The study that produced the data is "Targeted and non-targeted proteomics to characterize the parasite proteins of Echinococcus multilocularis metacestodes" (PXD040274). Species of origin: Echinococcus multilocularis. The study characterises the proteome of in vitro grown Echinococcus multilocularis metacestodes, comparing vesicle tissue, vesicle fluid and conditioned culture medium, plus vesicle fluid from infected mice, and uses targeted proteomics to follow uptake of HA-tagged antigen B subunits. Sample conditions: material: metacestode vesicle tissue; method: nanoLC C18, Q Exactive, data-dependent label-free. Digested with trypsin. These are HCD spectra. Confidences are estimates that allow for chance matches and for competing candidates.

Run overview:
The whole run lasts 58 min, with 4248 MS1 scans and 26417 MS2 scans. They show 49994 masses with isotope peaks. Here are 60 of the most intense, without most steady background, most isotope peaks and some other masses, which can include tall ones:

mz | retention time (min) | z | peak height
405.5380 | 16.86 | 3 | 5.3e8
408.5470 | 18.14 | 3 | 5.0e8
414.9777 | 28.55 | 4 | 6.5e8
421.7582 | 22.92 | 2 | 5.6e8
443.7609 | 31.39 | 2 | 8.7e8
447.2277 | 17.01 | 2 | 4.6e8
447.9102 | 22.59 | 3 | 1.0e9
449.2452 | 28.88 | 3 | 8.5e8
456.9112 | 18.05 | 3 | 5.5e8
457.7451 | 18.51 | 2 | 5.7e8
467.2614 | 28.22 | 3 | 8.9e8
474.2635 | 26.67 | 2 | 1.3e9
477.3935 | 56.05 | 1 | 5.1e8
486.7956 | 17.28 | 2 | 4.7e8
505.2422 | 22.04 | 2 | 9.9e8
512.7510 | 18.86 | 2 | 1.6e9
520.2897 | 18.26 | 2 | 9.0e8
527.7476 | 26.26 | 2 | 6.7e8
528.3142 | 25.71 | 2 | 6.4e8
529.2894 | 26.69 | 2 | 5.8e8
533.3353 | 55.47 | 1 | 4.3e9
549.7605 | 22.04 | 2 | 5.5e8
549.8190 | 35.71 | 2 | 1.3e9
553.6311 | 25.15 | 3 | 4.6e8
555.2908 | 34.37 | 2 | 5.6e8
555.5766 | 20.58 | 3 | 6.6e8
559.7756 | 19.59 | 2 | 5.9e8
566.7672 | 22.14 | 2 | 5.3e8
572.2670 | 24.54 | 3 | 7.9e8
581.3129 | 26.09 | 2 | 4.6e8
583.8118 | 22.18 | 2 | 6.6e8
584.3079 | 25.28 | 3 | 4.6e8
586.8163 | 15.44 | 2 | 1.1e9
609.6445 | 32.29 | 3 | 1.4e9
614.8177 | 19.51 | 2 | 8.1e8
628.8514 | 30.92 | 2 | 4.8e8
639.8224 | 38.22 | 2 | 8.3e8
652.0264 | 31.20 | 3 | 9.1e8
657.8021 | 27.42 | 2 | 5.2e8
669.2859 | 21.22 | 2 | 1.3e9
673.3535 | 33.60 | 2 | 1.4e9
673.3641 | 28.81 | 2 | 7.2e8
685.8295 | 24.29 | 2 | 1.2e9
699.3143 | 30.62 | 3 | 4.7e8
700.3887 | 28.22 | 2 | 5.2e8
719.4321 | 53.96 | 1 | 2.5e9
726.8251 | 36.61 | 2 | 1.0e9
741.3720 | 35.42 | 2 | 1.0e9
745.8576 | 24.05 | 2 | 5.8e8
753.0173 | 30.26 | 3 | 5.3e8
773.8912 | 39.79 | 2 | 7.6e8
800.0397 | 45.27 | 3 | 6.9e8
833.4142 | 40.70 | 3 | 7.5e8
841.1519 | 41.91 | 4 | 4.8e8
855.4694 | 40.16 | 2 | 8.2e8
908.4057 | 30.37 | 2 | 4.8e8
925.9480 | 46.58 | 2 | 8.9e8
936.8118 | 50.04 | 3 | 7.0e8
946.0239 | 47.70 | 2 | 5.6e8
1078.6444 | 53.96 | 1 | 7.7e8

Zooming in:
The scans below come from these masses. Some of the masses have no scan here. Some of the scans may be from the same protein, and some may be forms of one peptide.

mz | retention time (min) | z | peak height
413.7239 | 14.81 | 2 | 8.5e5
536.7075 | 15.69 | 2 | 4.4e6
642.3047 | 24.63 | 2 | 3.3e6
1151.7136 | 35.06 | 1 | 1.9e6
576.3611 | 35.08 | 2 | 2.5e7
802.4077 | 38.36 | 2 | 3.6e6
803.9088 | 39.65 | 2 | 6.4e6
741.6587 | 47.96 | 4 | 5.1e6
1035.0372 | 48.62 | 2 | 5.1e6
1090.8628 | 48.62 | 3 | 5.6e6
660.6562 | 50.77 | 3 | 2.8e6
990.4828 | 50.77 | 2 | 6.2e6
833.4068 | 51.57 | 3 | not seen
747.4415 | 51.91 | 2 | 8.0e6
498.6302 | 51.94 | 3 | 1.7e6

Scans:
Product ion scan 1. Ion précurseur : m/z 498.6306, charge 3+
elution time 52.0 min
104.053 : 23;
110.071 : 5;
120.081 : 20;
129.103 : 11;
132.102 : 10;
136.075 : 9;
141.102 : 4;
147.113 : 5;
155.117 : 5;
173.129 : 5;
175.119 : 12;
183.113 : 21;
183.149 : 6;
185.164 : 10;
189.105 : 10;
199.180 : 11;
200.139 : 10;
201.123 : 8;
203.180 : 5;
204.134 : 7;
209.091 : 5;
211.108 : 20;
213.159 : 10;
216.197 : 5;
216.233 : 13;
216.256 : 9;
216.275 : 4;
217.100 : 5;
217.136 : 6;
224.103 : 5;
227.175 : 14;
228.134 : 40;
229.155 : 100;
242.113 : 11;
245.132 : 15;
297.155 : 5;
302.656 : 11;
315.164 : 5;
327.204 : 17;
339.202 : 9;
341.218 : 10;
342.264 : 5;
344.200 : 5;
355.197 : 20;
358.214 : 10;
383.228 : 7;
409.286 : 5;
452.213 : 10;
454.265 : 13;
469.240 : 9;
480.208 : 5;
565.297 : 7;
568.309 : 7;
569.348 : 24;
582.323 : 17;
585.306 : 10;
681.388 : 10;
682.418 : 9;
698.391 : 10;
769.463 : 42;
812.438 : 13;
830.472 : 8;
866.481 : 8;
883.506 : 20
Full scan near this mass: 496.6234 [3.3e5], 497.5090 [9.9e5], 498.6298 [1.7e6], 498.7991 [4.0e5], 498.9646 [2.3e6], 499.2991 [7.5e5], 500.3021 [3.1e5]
Ranked matches:
1. INPSGIVMLIVQPL: 0.98
Source protein: Alpha-galactosidase (EmuJ_000340500, A0A068Y1K3)
Peaks accounted for: 132.102 y1 +L, 229.155 y2 +P, 228.134 b2 +IN, 469.240 b5 +PSG, 582.323 b6 +I, 681.388 b7 +V, 812.438 b8 +M, 339.202 y3-H2O, 211.108 b2-NH3, 452.213 b5-NH3, 565.297 b6-NH3, 200.139 a2, 224.103 PSG-H2O internal, 242.113 PSG internal, 341.218 IVQ internal, 344.200 IVM internal, 355.197 PSGI internal, 358.214 MLI internal, 454.265 PSGIV internal, 585.306 PSGIVM internal, 104.053 immonium M

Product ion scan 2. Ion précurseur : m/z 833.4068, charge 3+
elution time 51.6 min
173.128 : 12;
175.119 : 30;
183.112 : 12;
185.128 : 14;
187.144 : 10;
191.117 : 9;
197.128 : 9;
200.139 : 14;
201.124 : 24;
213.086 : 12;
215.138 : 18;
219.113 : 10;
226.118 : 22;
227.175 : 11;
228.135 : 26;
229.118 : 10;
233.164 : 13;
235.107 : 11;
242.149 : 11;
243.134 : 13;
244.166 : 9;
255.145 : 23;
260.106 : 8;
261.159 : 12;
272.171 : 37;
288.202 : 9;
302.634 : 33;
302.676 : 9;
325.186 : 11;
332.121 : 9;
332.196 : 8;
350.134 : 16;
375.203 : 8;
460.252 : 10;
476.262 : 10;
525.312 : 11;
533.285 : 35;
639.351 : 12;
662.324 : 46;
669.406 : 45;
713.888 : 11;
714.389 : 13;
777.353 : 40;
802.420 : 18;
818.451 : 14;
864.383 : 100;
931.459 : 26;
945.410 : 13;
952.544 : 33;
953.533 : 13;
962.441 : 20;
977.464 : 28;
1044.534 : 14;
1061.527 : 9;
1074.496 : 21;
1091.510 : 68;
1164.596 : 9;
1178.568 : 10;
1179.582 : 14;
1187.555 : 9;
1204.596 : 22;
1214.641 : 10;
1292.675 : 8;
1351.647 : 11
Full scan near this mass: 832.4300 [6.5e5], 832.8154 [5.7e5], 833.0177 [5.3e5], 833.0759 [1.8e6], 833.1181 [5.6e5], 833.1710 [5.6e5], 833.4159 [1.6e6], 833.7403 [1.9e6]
Ranked matches:
1. LSDFNAGWALAFLNLSDEGGFPR selected as M+1: 0.90
2. LSDFN[+0.9840]AGWALAFLNLSDEGGFPR: 0.10
Source protein: Alpha-galactosidase (EmuJ_000340500, A0A068Y1K3)
Peaks accounted for (top candidate): 175.119 y1 +R, 272.171 y2 +P, 476.262 y4 +GF, 533.285 y5 +G, 662.324 y6 +E, 777.353 y7 +D, 864.383 y8 +S, 977.464 y9 +L, 1091.510 y10 +N, 1204.596 y11 +L, 1351.647 y12 +F, 201.124 b2 +LS, 962.441 b9, 255.145 y2-NH3, 1074.496 y10-NH3, 1187.555 y11-NH3, 183.112 b2-H2O, 945.410 b9-NH3, 173.128 a2, 185.128 AL internal, 191.117 AF-CO internal, 200.139 LN-CO internal, 219.113 AF internal, 228.135 LN internal, 233.164 FL-CO internal, 261.159 FL internal, 332.196 LAF internal, 350.134 SDF internal, 375.203 FLN internal

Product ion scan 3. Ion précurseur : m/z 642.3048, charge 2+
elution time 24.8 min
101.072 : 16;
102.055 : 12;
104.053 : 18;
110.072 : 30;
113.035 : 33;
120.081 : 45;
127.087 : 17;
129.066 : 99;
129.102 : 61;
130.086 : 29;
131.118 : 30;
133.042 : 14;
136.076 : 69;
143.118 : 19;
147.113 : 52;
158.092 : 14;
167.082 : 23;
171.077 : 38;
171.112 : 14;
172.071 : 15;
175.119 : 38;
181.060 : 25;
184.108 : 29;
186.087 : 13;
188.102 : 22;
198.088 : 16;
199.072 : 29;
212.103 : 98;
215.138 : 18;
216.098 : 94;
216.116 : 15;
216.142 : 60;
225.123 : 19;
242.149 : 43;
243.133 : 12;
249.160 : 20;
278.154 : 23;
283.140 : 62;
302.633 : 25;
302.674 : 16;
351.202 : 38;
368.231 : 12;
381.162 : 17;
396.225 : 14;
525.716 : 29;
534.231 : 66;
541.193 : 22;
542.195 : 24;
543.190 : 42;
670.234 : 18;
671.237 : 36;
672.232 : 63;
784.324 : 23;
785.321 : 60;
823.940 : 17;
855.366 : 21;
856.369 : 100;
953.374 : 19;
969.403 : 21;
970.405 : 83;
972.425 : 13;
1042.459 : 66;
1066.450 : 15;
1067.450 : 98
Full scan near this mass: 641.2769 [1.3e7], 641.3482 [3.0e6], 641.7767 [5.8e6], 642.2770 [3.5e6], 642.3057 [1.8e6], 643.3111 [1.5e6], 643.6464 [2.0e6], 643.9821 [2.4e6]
Ranked matches:
1. IQADGYEQFGR: 0.60
Source protein: a variant or close relative of Alpha-galactosidase (EmuJ_000340500, A0A068Y1K3), if the peptide is right
Peaks accounted for: 175.119 y1 +R, 1042.459 y9, 242.149 b2 +IQ, 158.092 y1-NH3, 225.123 b2-NH3, 101.072 immonium Q, 102.055 immonium E, 120.081 immonium F, 136.076 immonium Y

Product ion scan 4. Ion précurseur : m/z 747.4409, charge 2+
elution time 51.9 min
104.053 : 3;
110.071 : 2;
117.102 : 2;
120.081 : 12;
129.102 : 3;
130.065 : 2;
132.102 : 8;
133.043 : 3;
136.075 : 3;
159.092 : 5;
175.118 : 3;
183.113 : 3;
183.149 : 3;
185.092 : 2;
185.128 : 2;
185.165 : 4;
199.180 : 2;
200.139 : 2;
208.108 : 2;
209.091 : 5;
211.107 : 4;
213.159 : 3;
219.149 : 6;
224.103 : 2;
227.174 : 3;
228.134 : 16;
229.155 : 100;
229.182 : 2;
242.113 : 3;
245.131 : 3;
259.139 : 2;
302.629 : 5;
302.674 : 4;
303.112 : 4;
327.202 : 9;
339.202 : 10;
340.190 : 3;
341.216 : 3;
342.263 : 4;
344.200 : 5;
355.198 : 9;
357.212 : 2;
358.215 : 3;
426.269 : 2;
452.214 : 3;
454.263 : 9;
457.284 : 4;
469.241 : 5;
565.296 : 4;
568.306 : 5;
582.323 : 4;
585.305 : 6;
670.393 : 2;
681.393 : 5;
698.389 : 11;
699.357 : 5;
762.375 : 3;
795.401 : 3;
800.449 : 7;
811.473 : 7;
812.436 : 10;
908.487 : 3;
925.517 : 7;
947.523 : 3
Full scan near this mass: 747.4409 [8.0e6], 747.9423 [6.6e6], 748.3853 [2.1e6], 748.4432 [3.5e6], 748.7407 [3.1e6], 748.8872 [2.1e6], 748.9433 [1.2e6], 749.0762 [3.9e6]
The same neutral mass as scan 1, at another charge and at about the same time. Shared peaks include scan 1's b2, b5, b6, b7, b8, y1 and y2.
Ranked matches:
1. INPSGIVMLIVQPL: 0.99
Source protein: Alpha-galactosidase (EmuJ_000340500, A0A068Y1K3)
Peaks accounted for: 132.102 y1 +L, 229.155 y2 +P, 357.212 y3 +Q, 228.134 b2 +IN, 469.241 b5 +PSG, 582.323 b6 +I, 681.393 b7 +V, 812.436 b8 +M, 925.517 b9 +L, 339.202 y3-H2O, 340.190 y3-NH3, 211.107 b2-NH3, 452.214 b5-NH3, 565.296 b6-NH3, 795.401 b8-NH3, 908.487 b9-NH3, 200.139 a2, 185.092 PS internal, 185.165 IV-CO internal, 199.180 LI-CO internal, 213.159 IV internal, 224.103 PSG-H2O internal, 227.174 LI internal, 242.113 PSG internal, 245.131 ML internal, 341.216 IVQ internal, 344.200 IVM internal, 355.198 PSGI internal, 358.215 MLI internal, 454.263 PSGIV internal, 457.284 IVML internal, 585.305 PSGIVM internal, 104.053 immonium M

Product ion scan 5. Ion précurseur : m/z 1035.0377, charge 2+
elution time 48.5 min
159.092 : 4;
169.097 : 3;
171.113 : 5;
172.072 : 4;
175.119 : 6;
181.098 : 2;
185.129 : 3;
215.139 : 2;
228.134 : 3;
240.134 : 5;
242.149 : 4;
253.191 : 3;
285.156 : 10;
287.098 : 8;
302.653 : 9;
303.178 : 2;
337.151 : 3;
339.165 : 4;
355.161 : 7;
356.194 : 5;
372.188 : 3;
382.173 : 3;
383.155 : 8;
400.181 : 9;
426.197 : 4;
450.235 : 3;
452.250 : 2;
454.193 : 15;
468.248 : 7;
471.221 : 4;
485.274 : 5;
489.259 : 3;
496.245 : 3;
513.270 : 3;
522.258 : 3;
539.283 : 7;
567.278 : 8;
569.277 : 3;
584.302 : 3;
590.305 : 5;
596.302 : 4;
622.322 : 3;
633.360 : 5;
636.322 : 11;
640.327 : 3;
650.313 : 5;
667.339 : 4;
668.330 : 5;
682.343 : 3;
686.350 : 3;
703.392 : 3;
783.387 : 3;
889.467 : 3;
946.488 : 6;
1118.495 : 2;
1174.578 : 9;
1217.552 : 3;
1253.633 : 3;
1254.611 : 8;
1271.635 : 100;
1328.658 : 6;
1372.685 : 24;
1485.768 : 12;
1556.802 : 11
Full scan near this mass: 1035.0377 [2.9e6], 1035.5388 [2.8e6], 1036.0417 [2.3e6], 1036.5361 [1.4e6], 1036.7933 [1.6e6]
Ranked matches:
1. LDNGLALTPPMGWLTWQR: 0.99
Source protein: Alpha-galactosidase (EmuJ_000340500, A0A068Y1K3)
Peaks accounted for: 175.119 y1 +R, 303.178 y2 +Q, 489.259 y3 +W, 590.305 y4 +T, 703.392 y5 +L, 889.467 y6 +W, 946.488 y7 +G, 1174.578 y9 +PM, 1271.635 y10 +P, 636.322 y10^2+, 1372.685 y11 +T, 1485.768 y12 +L, 1556.802 y13 +A, 400.181 b4, 513.270 b5 +L, 584.302 b6 +A, 1253.633 y10-H2O, 1254.611 y10-NH3, 382.173 b4-H2O, 383.155 b4-NH3, 496.245 b5-NH3, 567.278 b6-NH3, 372.188 a4, 485.274 a5, 171.113 GL internal, 172.072 NG internal, 185.129 LA internal, 215.139 LT internal, 242.149 GLA internal, 285.156 NGL internal, 287.098 DNG internal, 356.194 NGLA internal, 159.092 immonium W

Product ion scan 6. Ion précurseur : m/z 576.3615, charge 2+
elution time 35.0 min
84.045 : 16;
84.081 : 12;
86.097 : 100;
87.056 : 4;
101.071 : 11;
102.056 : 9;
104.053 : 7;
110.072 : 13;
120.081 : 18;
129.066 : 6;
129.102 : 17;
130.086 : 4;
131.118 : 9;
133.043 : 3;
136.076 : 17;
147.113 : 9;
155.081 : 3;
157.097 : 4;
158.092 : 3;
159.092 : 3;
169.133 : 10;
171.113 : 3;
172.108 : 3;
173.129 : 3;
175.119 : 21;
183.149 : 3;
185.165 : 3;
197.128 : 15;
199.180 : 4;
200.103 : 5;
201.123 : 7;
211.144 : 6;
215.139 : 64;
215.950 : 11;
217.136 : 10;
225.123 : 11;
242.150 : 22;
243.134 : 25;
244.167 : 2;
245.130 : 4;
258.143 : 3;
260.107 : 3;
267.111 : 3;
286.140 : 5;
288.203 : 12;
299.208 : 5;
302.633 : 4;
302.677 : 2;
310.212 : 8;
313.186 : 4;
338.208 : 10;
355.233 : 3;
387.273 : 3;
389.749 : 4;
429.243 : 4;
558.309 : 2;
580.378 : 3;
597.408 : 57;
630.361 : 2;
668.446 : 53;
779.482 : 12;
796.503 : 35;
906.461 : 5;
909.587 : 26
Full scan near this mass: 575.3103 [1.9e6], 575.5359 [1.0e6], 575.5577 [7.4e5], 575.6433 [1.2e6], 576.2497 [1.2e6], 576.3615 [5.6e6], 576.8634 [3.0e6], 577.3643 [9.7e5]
Ranked matches:
1. EILQAPLVIR: 0.99
Source protein: Alpha-galactosidase (EmuJ_000340500, A0A068Y1K3)
Peaks accounted for: 175.119 y1 +R, 288.203 y2 +I, 387.273 y3 +V, 597.408 y5 +PL, 299.208 y5^2+, 668.446 y6 +A, 796.503 y7 +Q, 909.587 y8 +L, 243.134 b2 +EI, 158.092 y1-NH3, 580.378 y5-NH3, 779.482 y7-NH3, 225.123 b2-H2O, 338.208 b3-H2O, 102.056 a1, 215.139 a2, 172.108 QA-CO internal, 183.149 PL-CO internal, 200.103 QA internal, 211.144 PL internal, 242.150 LQ internal, 310.212 PLV internal, 313.186 LQA internal, 355.233 ILQ internal, 84.045 immonium E-H2O, 86.097 immonium L/I, 101.071 immonium Q

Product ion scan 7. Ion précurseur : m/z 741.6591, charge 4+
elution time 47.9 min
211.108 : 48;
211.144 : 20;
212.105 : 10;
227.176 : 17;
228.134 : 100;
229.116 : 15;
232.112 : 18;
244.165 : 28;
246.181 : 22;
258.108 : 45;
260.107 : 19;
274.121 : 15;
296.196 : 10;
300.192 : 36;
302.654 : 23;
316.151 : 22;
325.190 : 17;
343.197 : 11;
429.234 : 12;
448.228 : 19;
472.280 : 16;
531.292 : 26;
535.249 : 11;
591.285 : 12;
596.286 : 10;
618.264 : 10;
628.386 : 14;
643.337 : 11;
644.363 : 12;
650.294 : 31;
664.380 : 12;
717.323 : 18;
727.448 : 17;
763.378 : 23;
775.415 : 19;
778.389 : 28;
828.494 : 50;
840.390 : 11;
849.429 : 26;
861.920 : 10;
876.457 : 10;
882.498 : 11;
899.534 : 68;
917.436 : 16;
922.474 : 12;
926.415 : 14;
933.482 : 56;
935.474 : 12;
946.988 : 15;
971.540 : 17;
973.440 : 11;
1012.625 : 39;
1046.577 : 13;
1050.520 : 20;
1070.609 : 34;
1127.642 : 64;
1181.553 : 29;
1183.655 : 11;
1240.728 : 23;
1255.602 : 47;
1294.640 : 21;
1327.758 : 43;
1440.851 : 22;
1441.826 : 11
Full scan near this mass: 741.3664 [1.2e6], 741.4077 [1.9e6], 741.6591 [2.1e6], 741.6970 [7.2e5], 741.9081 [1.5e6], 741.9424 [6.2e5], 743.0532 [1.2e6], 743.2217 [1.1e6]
Ranked matches:
1. VQMGVWAMHASPLIISLDLATVRPEVK selected as M+2: 0.90
Source protein: Alpha-galactosidase (EmuJ_000340500, A0A068Y1K3)
Peaks accounted for: 246.181 y2 +VK, 472.280 y4 +PE, 727.448 y6 +VR, 828.494 y7 +T, 899.534 y8 +A, 1012.625 y9 +L, 1127.642 y10 +D, 1240.728 y11 +L, 1327.758 y12 +S, 664.380 y12^2+, 1440.851 y13 +I, 228.134 b2 +VQ, 882.498 y8-NH3, 211.108 b2-NH3, 316.151 SLD internal, 429.234 ISLD internal

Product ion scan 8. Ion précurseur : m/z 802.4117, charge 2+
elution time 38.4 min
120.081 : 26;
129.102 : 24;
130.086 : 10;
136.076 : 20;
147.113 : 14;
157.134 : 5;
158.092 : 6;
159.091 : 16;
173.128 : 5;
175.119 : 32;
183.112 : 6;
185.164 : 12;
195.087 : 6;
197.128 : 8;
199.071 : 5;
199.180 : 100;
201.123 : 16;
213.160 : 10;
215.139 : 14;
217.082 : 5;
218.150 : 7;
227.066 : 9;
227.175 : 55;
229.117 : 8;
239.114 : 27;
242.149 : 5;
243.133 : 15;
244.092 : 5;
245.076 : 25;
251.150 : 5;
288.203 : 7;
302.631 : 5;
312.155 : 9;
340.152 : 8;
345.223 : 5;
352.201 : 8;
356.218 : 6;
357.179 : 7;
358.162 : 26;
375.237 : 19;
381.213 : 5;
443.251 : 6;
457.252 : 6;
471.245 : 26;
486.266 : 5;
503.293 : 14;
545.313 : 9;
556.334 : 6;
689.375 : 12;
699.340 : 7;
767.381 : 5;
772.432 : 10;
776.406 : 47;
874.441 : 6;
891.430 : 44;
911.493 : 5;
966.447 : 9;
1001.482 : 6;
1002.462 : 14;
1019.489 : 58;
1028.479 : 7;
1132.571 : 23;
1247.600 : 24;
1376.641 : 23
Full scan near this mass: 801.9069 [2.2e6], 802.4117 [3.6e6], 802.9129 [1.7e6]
Ranked matches:
1. LLEDIQDSWQSLR selected as M+1: 0.99
Source protein: a variant or close relative of Alpha-galactosidase (EmuJ_000340500, A0A068Y1K3)
Peaks accounted for: 175.119 y1 +R, 288.203 y2 +L, 375.237 y3 +S, 503.293 y4 +Q, 689.375 y5 +W, 776.406 y6 +S, 891.430 y7 +D, 1019.489 y8 +Q, 1132.571 y9 +I, 1247.600 y10 +D, 1376.641 y11 +E, 227.175 b2 +LL, 356.218 b3 +E, 471.245 b4 +D, 158.092 y1-NH3, 486.266 y4-NH3, 1001.482 y8-H2O, 1002.462 y8-NH3, 199.180 a2, 443.251 a4, 173.128 SL-CO internal, 183.112 SL-H2O internal, 201.123 SL internal, 215.139 LE-CO internal, 217.082 ED-CO internal, 227.066 ED-H2O internal, 229.117 DI internal, 242.149 IQ internal, 243.133 LE internal, 244.092 QD internal, 245.076 ED internal, 340.152 LED-H2O internal, 357.179 DIQ internal, 358.162 LED internal, 159.091 immonium W

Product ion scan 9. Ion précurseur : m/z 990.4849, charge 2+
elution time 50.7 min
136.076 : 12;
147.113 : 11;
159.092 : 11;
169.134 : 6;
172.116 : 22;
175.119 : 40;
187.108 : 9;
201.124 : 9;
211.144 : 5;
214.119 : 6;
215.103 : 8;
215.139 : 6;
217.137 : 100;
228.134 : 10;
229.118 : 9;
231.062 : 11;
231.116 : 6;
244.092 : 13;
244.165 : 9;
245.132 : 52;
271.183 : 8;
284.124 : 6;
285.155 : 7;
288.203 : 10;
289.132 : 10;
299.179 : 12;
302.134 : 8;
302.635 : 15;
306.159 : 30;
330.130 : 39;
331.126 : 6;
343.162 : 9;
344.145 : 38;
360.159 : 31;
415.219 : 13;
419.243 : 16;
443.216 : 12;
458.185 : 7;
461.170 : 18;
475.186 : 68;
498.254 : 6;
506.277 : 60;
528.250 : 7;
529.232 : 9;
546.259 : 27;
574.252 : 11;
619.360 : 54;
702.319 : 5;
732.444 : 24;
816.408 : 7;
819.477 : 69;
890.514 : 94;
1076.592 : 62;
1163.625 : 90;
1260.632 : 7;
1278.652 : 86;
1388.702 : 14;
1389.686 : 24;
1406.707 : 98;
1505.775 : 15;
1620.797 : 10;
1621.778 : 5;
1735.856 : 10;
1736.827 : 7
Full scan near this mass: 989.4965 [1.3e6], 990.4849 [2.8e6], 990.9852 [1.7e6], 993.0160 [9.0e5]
Ranked matches:
1. MLDDVQDSWASILSIMR: 0.99
Source protein: Alpha-galactosidase (EmuJ_000340500, A0A068Y1K3)
Peaks accounted for: 175.119 y1 +R, 306.159 y2 +M, 419.243 y3 +I, 506.277 y4 +S, 619.360 y5 +L, 732.444 y6 +I, 819.477 y7 +S, 890.514 y8 +A, 1076.592 y9 +W, 1163.625 y10 +S, 1278.652 y11 +D, 1406.707 y12 +Q, 1505.775 y13 +V, 1620.797 y14 +D, 245.132 b2 +ML, 360.159 b3 +D, 475.186 b4 +D, 574.252 b5 +V, 702.319 b6 +Q, 289.132 y2-NH3, 1260.632 y11-H2O, 1388.702 y12-H2O, 1389.686 y12-NH3, 217.137 a2, 546.259 a5, 187.108 DV-CO internal, 201.124 SI internal, 215.103 DV internal, 228.134 VQ internal, 229.118 LD internal, 231.062 DD internal, 244.092 QD internal, 330.130 DDV internal, 331.126 QDS internal, 343.162 DVQ internal, 344.145 LDD internal, 443.216 LDDV internal, 458.185 DDVQ internal, 159.092 immonium W

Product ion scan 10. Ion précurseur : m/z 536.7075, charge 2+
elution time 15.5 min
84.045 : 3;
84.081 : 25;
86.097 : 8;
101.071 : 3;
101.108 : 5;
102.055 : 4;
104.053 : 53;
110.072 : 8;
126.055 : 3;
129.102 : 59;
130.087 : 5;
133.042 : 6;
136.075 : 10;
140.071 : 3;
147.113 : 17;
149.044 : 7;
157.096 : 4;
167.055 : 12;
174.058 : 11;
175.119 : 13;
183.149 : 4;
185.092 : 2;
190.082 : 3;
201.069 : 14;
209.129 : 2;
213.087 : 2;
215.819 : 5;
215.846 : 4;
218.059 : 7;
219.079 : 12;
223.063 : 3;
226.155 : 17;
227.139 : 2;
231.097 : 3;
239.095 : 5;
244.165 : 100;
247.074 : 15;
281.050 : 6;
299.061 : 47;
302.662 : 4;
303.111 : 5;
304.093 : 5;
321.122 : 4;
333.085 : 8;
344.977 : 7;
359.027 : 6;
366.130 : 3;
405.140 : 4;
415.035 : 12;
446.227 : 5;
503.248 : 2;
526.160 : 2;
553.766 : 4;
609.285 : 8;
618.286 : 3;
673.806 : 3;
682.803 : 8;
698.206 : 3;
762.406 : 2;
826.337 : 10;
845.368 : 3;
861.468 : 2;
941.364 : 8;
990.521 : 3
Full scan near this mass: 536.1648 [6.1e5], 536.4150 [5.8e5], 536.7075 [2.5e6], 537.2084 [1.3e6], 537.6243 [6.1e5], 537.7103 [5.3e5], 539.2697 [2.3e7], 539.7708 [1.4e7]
Ranked matches:
1. MDGC[+57.0215]YSDPK: 0.99
Source protein: Alpha-galactosidase (EmuJ_000340500, A0A068Y1K3)
Peaks accounted for: 147.113 y1 +K, 244.165 y2 +P, 446.227 y4 +SD, 609.285 y5 +Y, 826.337 y7 +GC[+57.0215], 941.364 y8 +D, 247.074 b2 +MD, 304.093 b3 +G, 129.102 y1-H2O, 130.087 y1-NH3, 226.155 y2-H2O, 227.139 y2-NH3, 219.079 a2, 333.085 DGC[+57.0215] internal, 366.130 YSD internal, 526.160 C[+57.0215]YSD internal, 84.081 immonium K-NH3, 101.108 immonium K, 104.053 immonium M, 133.042 immonium C(cam), 136.075 immonium Y

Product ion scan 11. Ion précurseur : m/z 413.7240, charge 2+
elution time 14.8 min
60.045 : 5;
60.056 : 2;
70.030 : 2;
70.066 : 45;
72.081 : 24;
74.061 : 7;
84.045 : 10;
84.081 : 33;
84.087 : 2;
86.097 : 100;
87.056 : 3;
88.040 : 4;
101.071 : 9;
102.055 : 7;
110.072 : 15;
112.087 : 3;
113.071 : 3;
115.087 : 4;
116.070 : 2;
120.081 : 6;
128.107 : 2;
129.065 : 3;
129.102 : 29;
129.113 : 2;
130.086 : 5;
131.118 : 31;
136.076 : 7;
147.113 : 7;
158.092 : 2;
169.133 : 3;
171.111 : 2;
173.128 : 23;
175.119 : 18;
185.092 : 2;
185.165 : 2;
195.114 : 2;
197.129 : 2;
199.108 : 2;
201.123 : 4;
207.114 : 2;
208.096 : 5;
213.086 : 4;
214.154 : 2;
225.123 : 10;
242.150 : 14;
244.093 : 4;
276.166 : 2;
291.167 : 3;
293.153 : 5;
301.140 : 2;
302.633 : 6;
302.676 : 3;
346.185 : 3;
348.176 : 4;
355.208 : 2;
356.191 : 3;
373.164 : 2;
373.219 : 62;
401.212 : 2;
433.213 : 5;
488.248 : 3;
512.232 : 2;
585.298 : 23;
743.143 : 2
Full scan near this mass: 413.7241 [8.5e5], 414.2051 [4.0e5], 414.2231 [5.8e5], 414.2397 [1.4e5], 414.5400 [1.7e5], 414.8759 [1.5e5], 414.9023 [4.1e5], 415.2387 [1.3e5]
Ranked matches:
1. LQPDPTR: 0.99
Source protein: Alpha-galactosidase (EmuJ_000340500, A0A068Y1K3)
Peaks accounted for: 175.119 y1 +R, 276.166 y2 +T, 373.219 y3 +P, 488.248 y4 +D, 585.298 y5 +P, 293.153 y5^2+, 242.150 b2 +LQ, 158.092 y1-NH3, 355.208 y3-H2O, 356.191 y3-NH3, 348.176 y6-H2O^2+, 225.123 b2-NH3, 214.154 a2, 171.111 PT-CO internal, 185.092 PD-CO internal, 199.108 PT internal, 213.086 PD internal, 70.066 immonium P, 74.061 immonium T, 84.045 immonium Q-NH3, 86.097 immonium L/I, 88.040 immonium D, 101.071 immonium Q, 112.087 immonium R-NH3, 129.113 immonium R

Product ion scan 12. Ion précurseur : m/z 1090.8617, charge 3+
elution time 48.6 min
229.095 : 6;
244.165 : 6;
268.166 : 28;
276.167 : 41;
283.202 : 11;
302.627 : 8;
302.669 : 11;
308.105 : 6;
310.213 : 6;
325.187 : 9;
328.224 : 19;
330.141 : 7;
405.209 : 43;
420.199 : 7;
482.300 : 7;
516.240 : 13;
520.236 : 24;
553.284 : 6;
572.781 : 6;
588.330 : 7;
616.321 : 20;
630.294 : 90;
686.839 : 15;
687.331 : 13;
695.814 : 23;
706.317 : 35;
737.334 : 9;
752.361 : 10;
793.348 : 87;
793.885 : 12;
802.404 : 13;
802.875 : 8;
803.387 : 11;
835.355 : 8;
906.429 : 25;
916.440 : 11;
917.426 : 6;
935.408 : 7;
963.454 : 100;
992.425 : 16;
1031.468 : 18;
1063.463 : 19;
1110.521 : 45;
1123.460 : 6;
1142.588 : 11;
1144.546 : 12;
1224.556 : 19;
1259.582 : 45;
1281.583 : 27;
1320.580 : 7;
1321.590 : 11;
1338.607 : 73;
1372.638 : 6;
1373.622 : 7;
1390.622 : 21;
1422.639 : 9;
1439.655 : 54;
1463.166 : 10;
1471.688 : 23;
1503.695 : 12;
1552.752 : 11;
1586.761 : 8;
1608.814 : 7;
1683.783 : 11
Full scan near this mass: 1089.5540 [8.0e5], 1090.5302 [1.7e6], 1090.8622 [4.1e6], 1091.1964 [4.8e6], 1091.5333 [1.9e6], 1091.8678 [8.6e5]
Ranked matches:
1. TLIPVAGPGHWNDLDMLTGGNFGLSWDETR selected as M+1: 0.99
Source protein: Alpha-galactosidase (EmuJ_000340500, A0A068Y1K3)
Peaks accounted for: 276.167 y2 +TR, 405.209 y3 +E, 520.236 y4 +D, 706.317 y5 +W, 793.348 y6 +S, 906.429 y7 +L, 963.454 y8 +G, 1110.521 y9 +F, 1224.556 y10 +N, 1281.583 y11 +G, 1338.607 y12 +G, 1439.655 y13 +T, 1552.752 y14 +L, 1683.783 y15 +M, 1373.622 y25^2+, 1471.688 y27^2+ +PV, 328.224 b3 +TLI, 1321.590 y12-NH3, 1422.639 y13-NH3, 1463.166 y27-NH3^2+, 310.213 b3-H2O, 229.095 GGN internal, 268.166 PVA internal, 325.187 PVAG internal, 330.141 TGGN internal

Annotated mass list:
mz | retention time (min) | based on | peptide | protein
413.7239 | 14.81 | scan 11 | LQPDPTR | Alpha-galactosidase (A0A068Y1K3)
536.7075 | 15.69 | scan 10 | MDGC[+57.0215]YSDPK | Alpha-galactosidase (A0A068Y1K3)
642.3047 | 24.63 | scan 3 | IQADGYEQFGR (uncertain) | a variant or close relative of Alpha-galactosidase (A0A068Y1K3), if the peptide is right
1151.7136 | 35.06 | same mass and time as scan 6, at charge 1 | EILQAPLVIR | Alpha-galactosidase (A0A068Y1K3)
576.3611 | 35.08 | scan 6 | EILQAPLVIR | Alpha-galactosidase (A0A068Y1K3)
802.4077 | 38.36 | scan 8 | LLEDIQDSWQSLR selected as M+1 | a variant or close relative of Alpha-galactosidase (A0A068Y1K3)
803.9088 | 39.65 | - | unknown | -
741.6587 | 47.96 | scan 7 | VQMGVWAMHASPLIISLDLATVRPEVK selected as M+2 | Alpha-galactosidase (A0A068Y1K3)
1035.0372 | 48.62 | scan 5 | LDNGLALTPPMGWLTWQR | Alpha-galactosidase (A0A068Y1K3)
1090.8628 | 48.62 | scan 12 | TLIPVAGPGHWNDLDMLTGGNFGLSWDETR selected as M+1 | Alpha-galactosidase (A0A068Y1K3)
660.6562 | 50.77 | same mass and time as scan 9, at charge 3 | MLDDVQDSWASILSIMR | Alpha-galactosidase (A0A068Y1K3)
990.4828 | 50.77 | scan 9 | MLDDVQDSWASILSIMR | Alpha-galactosidase (A0A068Y1K3)
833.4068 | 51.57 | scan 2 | LSDFNAGWALAFLNLSDEGGFPR selected as M+1 | Alpha-galactosidase (A0A068Y1K3)
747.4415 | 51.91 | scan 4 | INPSGIVMLIVQPL | Alpha-galactosidase (A0A068Y1K3)
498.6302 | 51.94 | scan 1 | INPSGIVMLIVQPL | Alpha-galactosidase (A0A068Y1K3)

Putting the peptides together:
- Scans 1, 2, 4, 5, 6, 7, 8, 9, 10, 11 and 12: 10 peptides of Alpha-galactosidase (EmuJ_000340500, A0A068Y1K3) or of its close relatives. Scan 3 may belong here too.